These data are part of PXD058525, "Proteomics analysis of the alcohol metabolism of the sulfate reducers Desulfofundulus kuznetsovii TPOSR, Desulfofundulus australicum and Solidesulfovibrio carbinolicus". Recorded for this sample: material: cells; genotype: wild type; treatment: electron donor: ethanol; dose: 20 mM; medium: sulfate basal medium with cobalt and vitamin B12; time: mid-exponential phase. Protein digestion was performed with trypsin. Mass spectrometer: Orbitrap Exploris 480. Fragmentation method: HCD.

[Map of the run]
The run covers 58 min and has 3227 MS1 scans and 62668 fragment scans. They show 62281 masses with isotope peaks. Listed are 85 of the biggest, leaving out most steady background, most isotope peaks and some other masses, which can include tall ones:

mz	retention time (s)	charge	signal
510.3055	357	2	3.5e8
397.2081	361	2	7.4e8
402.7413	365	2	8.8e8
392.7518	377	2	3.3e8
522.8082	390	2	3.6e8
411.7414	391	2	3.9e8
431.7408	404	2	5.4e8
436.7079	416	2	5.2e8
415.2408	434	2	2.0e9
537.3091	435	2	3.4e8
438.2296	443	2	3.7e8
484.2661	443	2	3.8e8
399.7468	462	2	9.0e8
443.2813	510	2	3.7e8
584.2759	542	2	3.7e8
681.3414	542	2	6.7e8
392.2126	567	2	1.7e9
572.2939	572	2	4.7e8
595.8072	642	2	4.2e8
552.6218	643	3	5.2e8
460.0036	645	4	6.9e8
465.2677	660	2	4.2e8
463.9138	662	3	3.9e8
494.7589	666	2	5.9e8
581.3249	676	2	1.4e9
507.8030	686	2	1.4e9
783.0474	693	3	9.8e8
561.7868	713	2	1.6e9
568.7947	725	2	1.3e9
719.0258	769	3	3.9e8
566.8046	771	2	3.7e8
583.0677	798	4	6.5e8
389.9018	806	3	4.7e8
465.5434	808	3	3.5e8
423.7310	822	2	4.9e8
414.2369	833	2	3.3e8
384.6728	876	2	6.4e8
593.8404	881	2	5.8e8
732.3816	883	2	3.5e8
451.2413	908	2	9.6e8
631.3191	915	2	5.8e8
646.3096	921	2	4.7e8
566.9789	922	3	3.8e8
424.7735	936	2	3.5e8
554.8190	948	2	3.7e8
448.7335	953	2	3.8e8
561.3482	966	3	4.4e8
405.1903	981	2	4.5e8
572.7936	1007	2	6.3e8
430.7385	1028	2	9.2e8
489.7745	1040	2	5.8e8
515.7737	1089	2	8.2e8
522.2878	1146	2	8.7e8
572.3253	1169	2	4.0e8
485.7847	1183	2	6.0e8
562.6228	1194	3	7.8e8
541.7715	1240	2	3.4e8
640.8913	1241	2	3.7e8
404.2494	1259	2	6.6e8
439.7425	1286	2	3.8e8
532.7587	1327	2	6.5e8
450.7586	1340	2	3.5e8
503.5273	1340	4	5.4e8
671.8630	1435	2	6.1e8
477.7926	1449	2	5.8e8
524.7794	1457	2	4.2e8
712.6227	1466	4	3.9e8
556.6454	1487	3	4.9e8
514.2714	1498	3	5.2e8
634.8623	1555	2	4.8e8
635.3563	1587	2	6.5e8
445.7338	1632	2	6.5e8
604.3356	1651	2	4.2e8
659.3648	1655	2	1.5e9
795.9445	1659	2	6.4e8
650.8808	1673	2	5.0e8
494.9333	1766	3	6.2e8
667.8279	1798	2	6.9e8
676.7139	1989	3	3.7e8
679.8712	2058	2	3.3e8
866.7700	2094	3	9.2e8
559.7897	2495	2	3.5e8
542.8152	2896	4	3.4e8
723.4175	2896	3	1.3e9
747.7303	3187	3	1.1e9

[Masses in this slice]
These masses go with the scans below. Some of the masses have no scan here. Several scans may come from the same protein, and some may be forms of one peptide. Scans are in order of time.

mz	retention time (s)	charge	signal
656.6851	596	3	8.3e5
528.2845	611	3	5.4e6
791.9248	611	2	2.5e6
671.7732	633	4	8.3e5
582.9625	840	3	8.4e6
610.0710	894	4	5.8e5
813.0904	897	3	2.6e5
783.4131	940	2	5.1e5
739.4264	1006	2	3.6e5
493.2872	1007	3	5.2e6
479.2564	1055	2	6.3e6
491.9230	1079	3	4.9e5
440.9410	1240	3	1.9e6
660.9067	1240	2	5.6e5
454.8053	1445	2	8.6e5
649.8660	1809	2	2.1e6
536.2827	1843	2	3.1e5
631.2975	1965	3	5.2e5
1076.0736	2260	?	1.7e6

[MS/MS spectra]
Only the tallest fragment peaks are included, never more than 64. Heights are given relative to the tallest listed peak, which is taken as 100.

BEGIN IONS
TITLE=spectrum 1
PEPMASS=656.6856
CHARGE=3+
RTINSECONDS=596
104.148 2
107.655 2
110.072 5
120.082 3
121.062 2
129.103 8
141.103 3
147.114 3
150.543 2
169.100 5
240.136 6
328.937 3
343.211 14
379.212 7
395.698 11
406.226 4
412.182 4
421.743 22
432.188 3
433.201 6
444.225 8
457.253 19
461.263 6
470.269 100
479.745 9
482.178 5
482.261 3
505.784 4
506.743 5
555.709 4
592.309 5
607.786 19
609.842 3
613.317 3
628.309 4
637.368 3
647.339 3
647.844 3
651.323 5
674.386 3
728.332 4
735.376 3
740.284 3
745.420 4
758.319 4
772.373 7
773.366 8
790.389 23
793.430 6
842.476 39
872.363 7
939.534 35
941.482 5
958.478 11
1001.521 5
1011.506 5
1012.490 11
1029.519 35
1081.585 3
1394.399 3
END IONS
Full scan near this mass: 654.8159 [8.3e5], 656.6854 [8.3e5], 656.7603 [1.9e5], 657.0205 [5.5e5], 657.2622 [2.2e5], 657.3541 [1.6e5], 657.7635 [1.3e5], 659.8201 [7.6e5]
Labelled peaks: 147.114 = y1 +K, 674.386 = y7, 745.420 = y8 +A, 842.476 = y9 +P, 421.743 = y9^2, 939.534 = y10 +P, 470.269 = y10^2, 505.784 = y11^2 +A, 379.212 = b3 +QLH, 790.389 = b7, 395.698 = b7^2, 444.225 = b8^2 +P, 958.478 = b9 +A, 479.745 = b9^2, 1029.519 = b10 +A, 129.103 = y1-18, 461.263 = y10-18^2, 772.373 = b7-18, 773.366 = b7-17, 1011.506 = b10-18, 1012.490 = b10-17, 506.743 = b10-17^2, 1001.521 = a10, 141.103 = internal AP-28, 169.100 = internal AP, 240.136 = internal APA, 412.182 = internal PENA, 110.072 = immonium H
What it could be:
#1 QLHPENAPAAPPAAAKDAAK - 90%

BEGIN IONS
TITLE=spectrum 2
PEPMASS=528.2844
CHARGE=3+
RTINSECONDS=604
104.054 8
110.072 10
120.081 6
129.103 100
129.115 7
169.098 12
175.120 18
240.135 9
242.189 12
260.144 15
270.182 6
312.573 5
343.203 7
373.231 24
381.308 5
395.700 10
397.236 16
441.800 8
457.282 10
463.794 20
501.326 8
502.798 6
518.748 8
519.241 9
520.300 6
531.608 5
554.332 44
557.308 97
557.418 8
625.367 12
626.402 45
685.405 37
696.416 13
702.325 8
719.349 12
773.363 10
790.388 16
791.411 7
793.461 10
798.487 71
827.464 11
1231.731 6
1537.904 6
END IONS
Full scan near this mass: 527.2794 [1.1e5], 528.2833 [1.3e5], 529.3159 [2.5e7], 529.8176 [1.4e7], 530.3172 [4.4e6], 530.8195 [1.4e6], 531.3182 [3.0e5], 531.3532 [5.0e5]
Compared with scan 1, the neutral mass is about 385.20 Da lighter. Recurring here: that scan's b7 and b7^2. Shifted by that mass: that scan's y9 to 457.282 (y5 here), y10 to 554.332 (y6 here).
Labelled peaks: 457.282 = y5, 554.332 = y6 +P, 625.367 = y7 +A, 696.416 = y8 +A, 793.461 = y9 +P, 397.236 = y9^2, 719.349 = b6, 790.388 = b7 +A, 395.700 = b7^2, 129.103 = y1-18, 343.203 = y4-17, 702.325 = b6-17, 773.363 = b7-17, 240.135 = internal APA, 110.072 = immonium H
What it could be:
#1 QLHPENAPAAPPAAAK - 90%

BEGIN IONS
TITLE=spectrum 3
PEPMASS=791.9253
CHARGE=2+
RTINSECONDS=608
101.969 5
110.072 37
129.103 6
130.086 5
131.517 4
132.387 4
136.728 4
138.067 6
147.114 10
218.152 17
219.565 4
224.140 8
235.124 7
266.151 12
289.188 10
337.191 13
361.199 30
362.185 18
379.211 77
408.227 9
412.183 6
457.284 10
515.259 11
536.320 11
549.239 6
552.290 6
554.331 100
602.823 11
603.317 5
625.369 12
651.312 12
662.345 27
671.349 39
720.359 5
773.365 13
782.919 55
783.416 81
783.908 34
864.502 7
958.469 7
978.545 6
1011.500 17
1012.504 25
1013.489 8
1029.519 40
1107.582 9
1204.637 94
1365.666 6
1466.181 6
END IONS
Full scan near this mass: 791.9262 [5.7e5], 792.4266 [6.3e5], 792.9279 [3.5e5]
Same neutral mass as scan 2, in a different charge state and at about the same time. Recurring here: scan 2's y5, y6 and y7.
Labelled peaks: 147.114 = y1 +K, 218.152 = y2 +A, 289.188 = y3 +A, 457.284 = y5 +PA, 554.331 = y6 +P, 625.369 = y7 +A, 864.502 = y10 +APA, 978.545 = y11 +N, 1107.582 = y12 +E, 1204.637 = y13 +P, 602.823 = y13^2, 671.349 = y14^2 +H, 379.211 = b3 +QLH, 958.469 = b9, 1029.519 = b10 +A, 515.259 = b10^2, 129.103 = y1-18, 130.086 = y1-17, 662.345 = y14-18^2, 224.140 = b2-18, 361.199 = b3-18, 362.185 = b3-17, 773.365 = b7-17, 1011.500 = b10-18, 1012.504 = b10-17, 603.317 = b12-18^2, 782.919 = p-18^2, 783.416 = p-17^2, 266.151 = internal APP, 337.191 = internal PAAP, 408.227 = internal PPAAA, 412.183 = internal PENA, 110.072 = immonium H
What it could be:
#1 QLHPENAPAAPPAAAK - 99%

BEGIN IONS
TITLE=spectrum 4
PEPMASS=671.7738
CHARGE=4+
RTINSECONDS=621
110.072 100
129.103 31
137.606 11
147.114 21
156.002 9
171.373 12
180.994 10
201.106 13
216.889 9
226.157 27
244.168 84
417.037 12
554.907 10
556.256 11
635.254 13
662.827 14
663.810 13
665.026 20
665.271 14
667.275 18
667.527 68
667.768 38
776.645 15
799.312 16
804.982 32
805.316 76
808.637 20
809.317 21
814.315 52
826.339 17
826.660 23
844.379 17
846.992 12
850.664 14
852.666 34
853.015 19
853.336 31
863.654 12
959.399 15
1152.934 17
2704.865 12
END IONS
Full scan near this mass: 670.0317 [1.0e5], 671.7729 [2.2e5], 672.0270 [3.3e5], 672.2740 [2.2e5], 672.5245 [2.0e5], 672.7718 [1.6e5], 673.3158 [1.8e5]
Labelled peaks: no ion series assigned
What it could be: unassigned

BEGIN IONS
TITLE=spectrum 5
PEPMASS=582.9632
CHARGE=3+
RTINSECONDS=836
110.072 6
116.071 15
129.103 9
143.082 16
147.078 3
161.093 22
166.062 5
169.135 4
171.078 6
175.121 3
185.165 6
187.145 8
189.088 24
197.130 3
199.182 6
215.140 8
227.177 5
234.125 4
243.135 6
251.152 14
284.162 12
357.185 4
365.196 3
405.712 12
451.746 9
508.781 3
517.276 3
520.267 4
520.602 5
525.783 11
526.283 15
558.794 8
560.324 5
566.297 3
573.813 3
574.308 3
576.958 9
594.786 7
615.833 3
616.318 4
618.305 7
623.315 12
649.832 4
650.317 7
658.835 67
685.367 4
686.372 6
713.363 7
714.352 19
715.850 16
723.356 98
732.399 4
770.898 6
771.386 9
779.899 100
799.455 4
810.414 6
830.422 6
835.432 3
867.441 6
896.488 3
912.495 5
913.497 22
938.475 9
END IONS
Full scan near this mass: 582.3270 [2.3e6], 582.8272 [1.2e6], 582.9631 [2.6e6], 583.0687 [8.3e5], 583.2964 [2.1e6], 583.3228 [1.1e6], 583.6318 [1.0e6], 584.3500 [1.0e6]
Labelled peaks: 451.746 = y7^2, 558.794 = y9^2 +VD, 623.315 = y10^2 +E, 658.835 = y11^2 +A, 723.356 = y12^2 +E, 779.899 = y13^2 +L, 520.267 = y13^3, 830.422 = y14^2 +T, 189.088 = b2 +ST, 129.103 = y1-18, 649.832 = y11-18^2, 650.317 = y11-17^2, 714.352 = y12-18^2, 770.898 = y13-18^2, 771.386 = y13-17^2, 171.078 = b2-18, 284.162 = b3-18, 161.093 = a2, 576.958 = p-18^3, 187.145 = internal TL-28, 197.130 = internal TL-18, 215.140 = internal TL, 243.135 = internal LE, 520.602 = y13^3 iso1
What it could be:
#1 STLEAEVDRADREQK - 99%

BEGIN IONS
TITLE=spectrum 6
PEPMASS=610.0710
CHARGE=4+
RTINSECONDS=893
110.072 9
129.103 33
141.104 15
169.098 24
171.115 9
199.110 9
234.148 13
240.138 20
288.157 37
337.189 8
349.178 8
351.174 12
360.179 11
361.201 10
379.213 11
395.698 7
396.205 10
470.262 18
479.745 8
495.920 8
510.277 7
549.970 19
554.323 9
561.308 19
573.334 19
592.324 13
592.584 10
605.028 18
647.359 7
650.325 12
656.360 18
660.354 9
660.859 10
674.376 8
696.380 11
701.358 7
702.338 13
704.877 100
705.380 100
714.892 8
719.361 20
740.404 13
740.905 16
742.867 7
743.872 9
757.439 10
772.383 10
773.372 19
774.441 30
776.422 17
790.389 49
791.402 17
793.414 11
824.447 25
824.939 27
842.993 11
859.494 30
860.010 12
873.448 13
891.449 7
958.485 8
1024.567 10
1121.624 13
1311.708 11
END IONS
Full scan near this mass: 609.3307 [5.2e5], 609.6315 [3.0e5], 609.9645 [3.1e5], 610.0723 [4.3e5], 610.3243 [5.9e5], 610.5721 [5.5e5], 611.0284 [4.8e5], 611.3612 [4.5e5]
Relative to scan 1, this peptide measures about 469.22 Da heavier. Recurring here: scan 1's b3, b7, b7^2, b9 and b9^2. Moved by the same mass, divided by the ion's charge: that scan's y9 to 1311.708 (y14 here), y9^2 to 656.360 (y14^2 here), y10^2 to 704.877 (y15^2 here), y11^2 to 740.404 (y16^2 here).
Labelled peaks: 288.157 = y3 +PTA, 873.448 = y9, 1311.708 = y14, 656.360 = y14^2, 704.877 = y15^2 +P, 470.262 = y15^3, 740.404 = y16^2 +A, 824.447 = y18^2 +PA, 549.970 = y18^3, 379.213 = b3 +QLH, 719.361 = b6 +PEN, 360.179 = b6^2, 790.389 = b7 +A, 395.698 = b7^2, 958.485 = b9 +PA, 479.745 = b9^2, 647.359 = y14-18^2, 696.380 = y15-17^2, 361.201 = b3-18, 701.358 = b6-18, 702.338 = b6-17, 351.174 = b6-18^2, 772.383 = b7-18, 773.372 = b7-17, 240.138 = internal APA, 337.189 = internal PAAP, 110.072 = immonium H, 705.380 = y15^2 iso1, 740.905 = y16^2 iso1
What it could be:
#1 QLHPENAPAAPPAAAKDAAKEAPTA - 90%

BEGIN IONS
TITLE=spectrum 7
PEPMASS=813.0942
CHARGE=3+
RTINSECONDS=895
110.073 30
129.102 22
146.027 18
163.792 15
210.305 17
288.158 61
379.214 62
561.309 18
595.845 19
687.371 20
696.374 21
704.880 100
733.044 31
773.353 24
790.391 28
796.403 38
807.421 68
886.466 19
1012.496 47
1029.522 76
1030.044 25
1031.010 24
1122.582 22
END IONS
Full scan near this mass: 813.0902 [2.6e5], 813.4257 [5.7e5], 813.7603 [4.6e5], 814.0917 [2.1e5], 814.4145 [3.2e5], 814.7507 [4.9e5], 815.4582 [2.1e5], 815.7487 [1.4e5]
Same neutral mass as scan 6, at another charge and at about the same time. The peaks in common include that scan's b3, b7, y3 and y15^2.
Labelled peaks: 288.158 = y3 +PTA, 687.371 = y7, 704.880 = y15^2, 1030.044 = y22^2, 379.214 = b3 +QLH, 790.391 = b7, 1029.522 = b10 +PAA, 696.374 = y15-17^2, 773.353 = b7-17, 1012.496 = b10-17, 807.421 = p-17^3, 110.073 = immonium H
What it could be:
#1 QLHPENAPAAPPAAAKDAAKEAPTA - 60%
#2 something else - 40%

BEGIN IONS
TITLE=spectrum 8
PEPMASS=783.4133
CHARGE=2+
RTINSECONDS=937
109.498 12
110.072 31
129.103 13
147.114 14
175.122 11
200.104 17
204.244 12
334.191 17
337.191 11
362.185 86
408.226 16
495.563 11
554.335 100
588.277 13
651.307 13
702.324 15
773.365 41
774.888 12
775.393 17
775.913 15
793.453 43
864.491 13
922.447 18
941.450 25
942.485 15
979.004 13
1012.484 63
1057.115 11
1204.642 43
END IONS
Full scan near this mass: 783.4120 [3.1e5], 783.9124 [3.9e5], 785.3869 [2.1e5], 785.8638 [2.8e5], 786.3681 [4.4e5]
Relative to scan 2, the neutral mass is about 17.02 Da lighter. Shared peaks include that scan's y6 and y9. Shifted by that mass: that scan's b6 to 702.324, b7 to 773.365.
Labelled peaks: 147.114 = y1 +K, 554.335 = y6, 793.453 = y9 +PAA, 864.491 = y10 +A, 1204.642 = y13 +PEN, 362.185 = b3 +[-17.0265]-QLH, 588.277 = b5 +PE, 702.324 = b6 +N, 773.365 = b7 +A, 941.450 = b9 +PA, 1012.484 = b10 +A, 129.103 = y1-18, 334.191 = a3, 774.888 = p-17^2, 337.191 = internal PAAP, 408.226 = internal PPAAA, 110.072 = immonium H, 775.393 = p-17^2 iso1
What it could be:
#1 [-17.0265]-QLHPENAPAAPPAAAK - 90%

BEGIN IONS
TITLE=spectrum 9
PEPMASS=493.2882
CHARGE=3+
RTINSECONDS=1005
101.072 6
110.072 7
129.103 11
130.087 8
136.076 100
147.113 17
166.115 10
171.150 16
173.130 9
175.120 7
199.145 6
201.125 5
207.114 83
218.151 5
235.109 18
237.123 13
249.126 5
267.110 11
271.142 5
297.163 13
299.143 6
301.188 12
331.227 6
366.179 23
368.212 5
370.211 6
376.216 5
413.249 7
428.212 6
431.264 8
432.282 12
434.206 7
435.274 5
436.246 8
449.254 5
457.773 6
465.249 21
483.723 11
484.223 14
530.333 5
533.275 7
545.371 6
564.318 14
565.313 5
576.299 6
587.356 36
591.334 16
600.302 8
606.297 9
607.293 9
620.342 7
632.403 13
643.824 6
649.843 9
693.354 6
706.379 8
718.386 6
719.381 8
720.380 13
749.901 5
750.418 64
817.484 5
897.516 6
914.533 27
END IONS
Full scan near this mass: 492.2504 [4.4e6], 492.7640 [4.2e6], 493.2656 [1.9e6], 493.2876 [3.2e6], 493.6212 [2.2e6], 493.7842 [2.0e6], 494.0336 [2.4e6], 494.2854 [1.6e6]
Labelled peaks: 147.113 = y1 +K, 432.282 = y4 +TAI, 545.371 = y5 +I, 632.403 = y6 +S, 817.484 = y8 +GQ, 914.533 = y9 +P, 457.773 = y9^2, 199.145 = b2 +VV, 465.249 = b4 +EH, 564.318 = b5 +V, 718.386 = b7 +PG, 129.103 = y1-18, 130.087 = y1-17, 897.516 = y9-17, 449.254 = y9-17^2, 565.313 = b11-18^2, 171.150 = a2, 366.179 = internal VEH, 101.072 = immonium Q, 110.072 = immonium H
What it could be:
#1 VVEHVPGQSITAIK - 99%

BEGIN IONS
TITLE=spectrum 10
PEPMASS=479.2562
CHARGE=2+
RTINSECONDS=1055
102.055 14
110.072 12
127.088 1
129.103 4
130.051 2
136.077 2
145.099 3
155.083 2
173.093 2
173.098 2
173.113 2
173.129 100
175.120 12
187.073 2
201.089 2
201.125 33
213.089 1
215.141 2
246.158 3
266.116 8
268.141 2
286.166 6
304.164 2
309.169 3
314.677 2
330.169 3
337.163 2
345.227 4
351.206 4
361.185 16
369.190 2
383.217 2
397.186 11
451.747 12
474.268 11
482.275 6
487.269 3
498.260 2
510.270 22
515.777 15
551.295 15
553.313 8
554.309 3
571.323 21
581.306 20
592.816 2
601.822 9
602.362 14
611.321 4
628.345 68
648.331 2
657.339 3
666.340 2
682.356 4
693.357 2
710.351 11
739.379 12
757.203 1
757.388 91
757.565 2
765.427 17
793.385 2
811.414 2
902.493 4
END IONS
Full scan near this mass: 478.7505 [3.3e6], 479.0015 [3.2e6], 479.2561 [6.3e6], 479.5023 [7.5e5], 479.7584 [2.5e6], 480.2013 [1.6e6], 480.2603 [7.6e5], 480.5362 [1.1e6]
Labelled peaks: 175.120 = y1 +R, 304.164 = y2 +E, 361.185 = y3 +G, 474.268 = y4 +L, 571.323 = y5 +P, 286.166 = y5^2, 628.345 = y6 +G, 314.677 = y6^2, 757.388 = y7 +E, 201.125 = b2 +SL, 330.169 = b3 +E, 553.313 = y5-18, 611.321 = y6-17, 739.379 = y7-18, 173.129 = a2, 127.088 = internal GP-28, 155.083 = internal GP, 187.073 = internal EG, 102.055 = immonium E
What it could be:
#1 SLEGPLGER - 99%

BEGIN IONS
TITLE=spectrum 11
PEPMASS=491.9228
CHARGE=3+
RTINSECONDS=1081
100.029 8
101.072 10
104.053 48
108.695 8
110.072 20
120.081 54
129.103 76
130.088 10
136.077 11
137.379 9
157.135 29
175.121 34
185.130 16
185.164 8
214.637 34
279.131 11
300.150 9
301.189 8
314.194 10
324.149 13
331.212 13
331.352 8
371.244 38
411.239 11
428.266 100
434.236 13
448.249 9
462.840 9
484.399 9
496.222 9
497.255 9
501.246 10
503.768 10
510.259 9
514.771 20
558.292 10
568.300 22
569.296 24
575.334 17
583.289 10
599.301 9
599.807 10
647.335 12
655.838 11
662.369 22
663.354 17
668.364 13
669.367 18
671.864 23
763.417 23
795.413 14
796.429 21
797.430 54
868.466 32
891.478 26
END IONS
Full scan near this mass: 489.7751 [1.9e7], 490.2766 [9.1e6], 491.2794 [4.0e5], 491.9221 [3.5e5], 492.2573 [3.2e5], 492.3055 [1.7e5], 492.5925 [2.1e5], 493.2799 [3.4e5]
Labelled peaks: 175.121 = y1 +R, 331.212 = y3 +GV, 428.266 = y4 +P, 214.637 = y4^2, 575.334 = y5 +F, 662.369 = y6 +S, 763.417 = y7 +T, 891.478 = y8 +Q, 514.771 = y9^2 +H, 671.864 = y11^2 +KW, 583.289 = b4, 411.239 = y4-17, 599.301 = y10-17^2, 663.354 = y11-17^2, 324.149 = internal WH, 101.072 = immonium Q, 104.053 = immonium M, 110.072 = immonium H, 120.081 = immonium F, 599.807 = y10-17^2 iso1
What it could be:
#1 MKWHQTSFPGVR - 99%

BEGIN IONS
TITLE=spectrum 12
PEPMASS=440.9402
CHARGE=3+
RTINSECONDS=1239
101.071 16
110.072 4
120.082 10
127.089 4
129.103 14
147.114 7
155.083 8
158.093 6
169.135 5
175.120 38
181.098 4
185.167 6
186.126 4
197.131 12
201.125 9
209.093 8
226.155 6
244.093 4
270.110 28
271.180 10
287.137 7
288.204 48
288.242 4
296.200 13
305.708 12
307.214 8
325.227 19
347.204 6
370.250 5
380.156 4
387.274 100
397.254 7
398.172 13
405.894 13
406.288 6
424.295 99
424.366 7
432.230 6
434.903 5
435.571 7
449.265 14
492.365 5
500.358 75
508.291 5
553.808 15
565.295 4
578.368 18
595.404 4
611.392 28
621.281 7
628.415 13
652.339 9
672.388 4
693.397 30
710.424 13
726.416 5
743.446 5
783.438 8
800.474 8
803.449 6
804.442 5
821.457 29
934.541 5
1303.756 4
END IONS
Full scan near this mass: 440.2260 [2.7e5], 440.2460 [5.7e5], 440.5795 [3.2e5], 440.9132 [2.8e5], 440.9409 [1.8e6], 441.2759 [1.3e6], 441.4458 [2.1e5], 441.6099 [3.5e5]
Labelled peaks: 175.120 = y1 +R, 288.204 = y2 +L, 387.274 = y3 +V, 500.358 = y4 +L, 628.415 = y5 +Q, 743.446 = y6 +D, 800.474 = y7 +G, 449.265 = y8^2 +P, 226.155 = b2 +KP, 325.227 = b3 +V, 424.295 = b4 +V, 578.368 = b6 +PG, 693.397 = b7 +D, 347.204 = b7^2, 821.457 = b8 +Q, 934.541 = b9 +L, 158.093 = y1-17, 271.180 = y2-17, 370.250 = y3-17, 611.392 = y5-17, 726.416 = y6-17, 783.438 = y7-17, 307.214 = b3-18, 406.288 = b4-18, 803.449 = b8-18, 127.089 = internal PG-28, 155.083 = internal PG, 169.135 = internal PV-28, 197.131 = internal PV, 244.093 = internal DQ, 270.110 = internal PGD, 296.200 = internal PVV, 398.172 = internal PGDQ, 101.071 = immonium Q
What it could be:
#1 KPVVPGDQLVLR - 99%

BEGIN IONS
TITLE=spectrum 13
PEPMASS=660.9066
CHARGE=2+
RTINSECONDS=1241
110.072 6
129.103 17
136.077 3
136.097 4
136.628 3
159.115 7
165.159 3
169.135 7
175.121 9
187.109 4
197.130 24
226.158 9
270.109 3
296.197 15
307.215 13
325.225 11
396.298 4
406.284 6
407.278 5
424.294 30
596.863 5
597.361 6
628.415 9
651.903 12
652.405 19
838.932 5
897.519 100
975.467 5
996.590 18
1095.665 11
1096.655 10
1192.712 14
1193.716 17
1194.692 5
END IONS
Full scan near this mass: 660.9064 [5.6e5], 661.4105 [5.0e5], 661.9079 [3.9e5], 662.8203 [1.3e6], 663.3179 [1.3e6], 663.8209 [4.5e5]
Same neutral mass as scan 12, in a different charge state and at about the same time. Recurring here: that scan's b2, b3, b4, y1 and y5.
Labelled peaks: 175.121 = y1 +R, 628.415 = y5, 897.519 = y8 +PGD, 996.590 = y9 +V, 1095.665 = y10 +V, 1192.712 = y11 +P, 596.863 = y11^2, 226.158 = b2 +KP, 325.225 = b3 +V, 424.294 = b4 +V, 307.215 = b3-18, 406.284 = b4-18, 396.298 = a4, 651.903 = p-18^2, 169.135 = internal PV-28, 197.130 = internal PV, 270.109 = internal PGD, 296.197 = internal PVV, 597.361 = y11^2 iso1, 652.405 = p-18^2 iso1, 1193.716 = y11 iso1
What it could be:
#1 KPVVPGDQLVLR - 99%

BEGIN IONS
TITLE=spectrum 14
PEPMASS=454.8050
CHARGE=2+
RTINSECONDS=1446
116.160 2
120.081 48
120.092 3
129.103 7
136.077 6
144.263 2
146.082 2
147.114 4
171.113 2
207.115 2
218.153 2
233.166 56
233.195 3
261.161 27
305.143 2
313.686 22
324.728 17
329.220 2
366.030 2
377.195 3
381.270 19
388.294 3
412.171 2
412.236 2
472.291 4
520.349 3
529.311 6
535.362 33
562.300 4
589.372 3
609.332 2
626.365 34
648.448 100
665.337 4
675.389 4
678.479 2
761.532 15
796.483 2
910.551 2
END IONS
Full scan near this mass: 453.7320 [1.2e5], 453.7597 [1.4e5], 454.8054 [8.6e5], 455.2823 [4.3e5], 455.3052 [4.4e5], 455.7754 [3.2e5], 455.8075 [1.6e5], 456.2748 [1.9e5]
Labelled peaks: 147.114 = y1 +K, 535.362 = y4 +IKF, 648.448 = y5 +I, 324.728 = y5^2, 761.532 = y6 +I, 381.270 = y6^2, 261.161 = b2 +FI, 129.103 = y1-18, 233.166 = a2, 120.081 = immonium F
What it could be:
#1 FIIIKFK - 90%

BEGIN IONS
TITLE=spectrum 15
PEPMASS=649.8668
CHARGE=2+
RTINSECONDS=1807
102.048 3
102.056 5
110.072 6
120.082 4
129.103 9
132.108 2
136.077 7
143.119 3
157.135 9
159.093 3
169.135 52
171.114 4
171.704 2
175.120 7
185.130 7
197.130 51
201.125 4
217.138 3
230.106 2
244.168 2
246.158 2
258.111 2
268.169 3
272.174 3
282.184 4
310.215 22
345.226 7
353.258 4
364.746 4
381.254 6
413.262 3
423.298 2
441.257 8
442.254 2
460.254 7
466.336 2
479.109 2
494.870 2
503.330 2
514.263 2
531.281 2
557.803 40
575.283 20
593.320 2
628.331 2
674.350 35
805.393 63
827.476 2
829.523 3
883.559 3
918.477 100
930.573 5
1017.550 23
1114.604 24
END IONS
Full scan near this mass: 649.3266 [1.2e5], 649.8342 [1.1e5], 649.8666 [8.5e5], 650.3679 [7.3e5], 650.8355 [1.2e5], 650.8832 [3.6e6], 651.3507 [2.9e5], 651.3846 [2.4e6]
Labelled peaks: 175.120 = y1 +R, 246.158 = y2 +A, 345.226 = y3 +V, 460.254 = y4 +D, 575.283 = y5 +D, 674.350 = y6 +V, 805.393 = y7 +M, 918.477 = y8 +L, 1017.550 = y9 +V, 1114.604 = y10 +P, 557.803 = y10^2, 593.320 = y11^2 +A, 185.130 = b2 +LA, 282.184 = b3 +P, 381.254 = b4 +V, 157.135 = a2, 353.258 = a4, 143.119 = internal VA-28, 169.135 = internal PV-28, 171.114 = internal VA, 197.130 = internal PV, 268.169 = internal APV, 310.215 = internal PVL, 441.257 = internal PVLM
What it could be:
#1 LAPVLMVDDVAR - 99%

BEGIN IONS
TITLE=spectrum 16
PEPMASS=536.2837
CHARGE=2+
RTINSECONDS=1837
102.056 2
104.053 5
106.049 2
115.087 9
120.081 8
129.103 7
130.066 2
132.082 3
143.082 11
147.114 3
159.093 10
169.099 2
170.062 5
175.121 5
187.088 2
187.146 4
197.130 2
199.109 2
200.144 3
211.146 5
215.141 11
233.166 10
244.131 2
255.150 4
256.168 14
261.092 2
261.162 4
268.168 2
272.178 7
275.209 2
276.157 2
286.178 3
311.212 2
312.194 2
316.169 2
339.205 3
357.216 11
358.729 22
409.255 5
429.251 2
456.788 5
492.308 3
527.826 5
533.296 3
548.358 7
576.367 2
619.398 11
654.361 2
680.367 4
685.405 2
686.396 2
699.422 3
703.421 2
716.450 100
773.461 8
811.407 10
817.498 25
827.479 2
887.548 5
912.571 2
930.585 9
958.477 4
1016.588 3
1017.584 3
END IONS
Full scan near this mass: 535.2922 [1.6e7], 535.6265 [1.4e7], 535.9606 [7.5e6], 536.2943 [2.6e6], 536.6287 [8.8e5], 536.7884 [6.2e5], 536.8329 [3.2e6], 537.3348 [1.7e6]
Labelled peaks: 147.114 = y1 +K, 276.157 = y2 +E, 533.296 = y5 +TGV, 680.367 = y6 +F, 811.407 = y7 +M, 958.477 = y8 +F, 261.162 = b2 +IF, 129.103 = y1-18, 357.216 = y3-18, 233.166 = a2, 102.056 = immonium E, 104.053 = immonium M, 120.081 = immonium F
What it could be:
#1 IFMFTGVEK - 99%
Likely interfering peptide: AALTPAFIIR [z=2] - 143.082 = b2, 175.121 = y1, 256.168 = b3, 548.358 = y4, 619.398 = y5, 716.450 = y6, 817.498 = y7, 930.585 = y8

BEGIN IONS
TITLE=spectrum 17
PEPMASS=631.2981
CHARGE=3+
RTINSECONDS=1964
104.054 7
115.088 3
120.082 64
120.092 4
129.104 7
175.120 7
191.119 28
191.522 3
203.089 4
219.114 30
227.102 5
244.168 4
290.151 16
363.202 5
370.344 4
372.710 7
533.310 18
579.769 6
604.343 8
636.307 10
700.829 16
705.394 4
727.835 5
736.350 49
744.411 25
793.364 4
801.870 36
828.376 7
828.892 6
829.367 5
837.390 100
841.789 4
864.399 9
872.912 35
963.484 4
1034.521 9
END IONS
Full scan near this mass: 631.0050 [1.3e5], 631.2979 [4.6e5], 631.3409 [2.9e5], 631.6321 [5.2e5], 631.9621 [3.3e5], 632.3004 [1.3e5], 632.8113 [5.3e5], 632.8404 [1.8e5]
Labelled peaks: no ion series assigned
What it could be: unknown

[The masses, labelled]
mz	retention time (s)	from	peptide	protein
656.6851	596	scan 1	QLHPENAPAAPPAAAKDAAK	tatB
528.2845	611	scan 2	QLHPENAPAAPPAAAK	tatB
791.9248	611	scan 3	QLHPENAPAAPPAAAK	tatB
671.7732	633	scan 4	unknown	-
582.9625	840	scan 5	STLEAEVDRADREQK	tatB
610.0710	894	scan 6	QLHPENAPAAPPAAAKDAAKEAPTA	tatB
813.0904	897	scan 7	QLHPENAPAAPPAAAKDAAKEAPTA (uncertain)	tatB, if the peptide is right
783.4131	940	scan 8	[-17.0265]-QLHPENAPAAPPAAAK	tatB
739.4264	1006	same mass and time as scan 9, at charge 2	VVEHVPGQSITAIK	fabZ
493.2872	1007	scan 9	VVEHVPGQSITAIK	fabZ
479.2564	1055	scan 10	SLEGPLGER	fabZ
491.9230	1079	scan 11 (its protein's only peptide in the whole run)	MKWHQTSFPGVR	Integrase (A0A4V0YR59) (rests on one peptide)
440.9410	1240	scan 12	KPVVPGDQLVLR	fabZ
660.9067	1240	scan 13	KPVVPGDQLVLR	fabZ
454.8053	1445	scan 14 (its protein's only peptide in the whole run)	FIIIKFK	rimM (rests on one peptide)
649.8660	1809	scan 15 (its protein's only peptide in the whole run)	LAPVLMVDDVAR	Bleomycin resistance family protein (A0A4P6HJ76) (rests on one peptide)
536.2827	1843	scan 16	IFMFTGVEK	fabZ
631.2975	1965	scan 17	unknown	-
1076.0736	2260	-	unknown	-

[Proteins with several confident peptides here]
- Scans 1, 2, 3, 5, 6 and 8: 4 peptides of Sec-independent protein translocase protein TatA (tatB, A0A4P6HLU2, Solidesulfovibrio carbinolicus). These scans cover residues 48-62 and 69-93 of its 93 residues. Scan 7 may belong here too.
- Scans 9, 10, 12, 13 and 16: 4 peptides of 3-hydroxyacyl-[acyl-carrier-protein] dehydratase FabZ (fabZ, A0A4P6HGV6, Solidesulfovibrio carbinolicus). These scans cover residues 30-43, 82-99 and 104-115 of its 155 residues.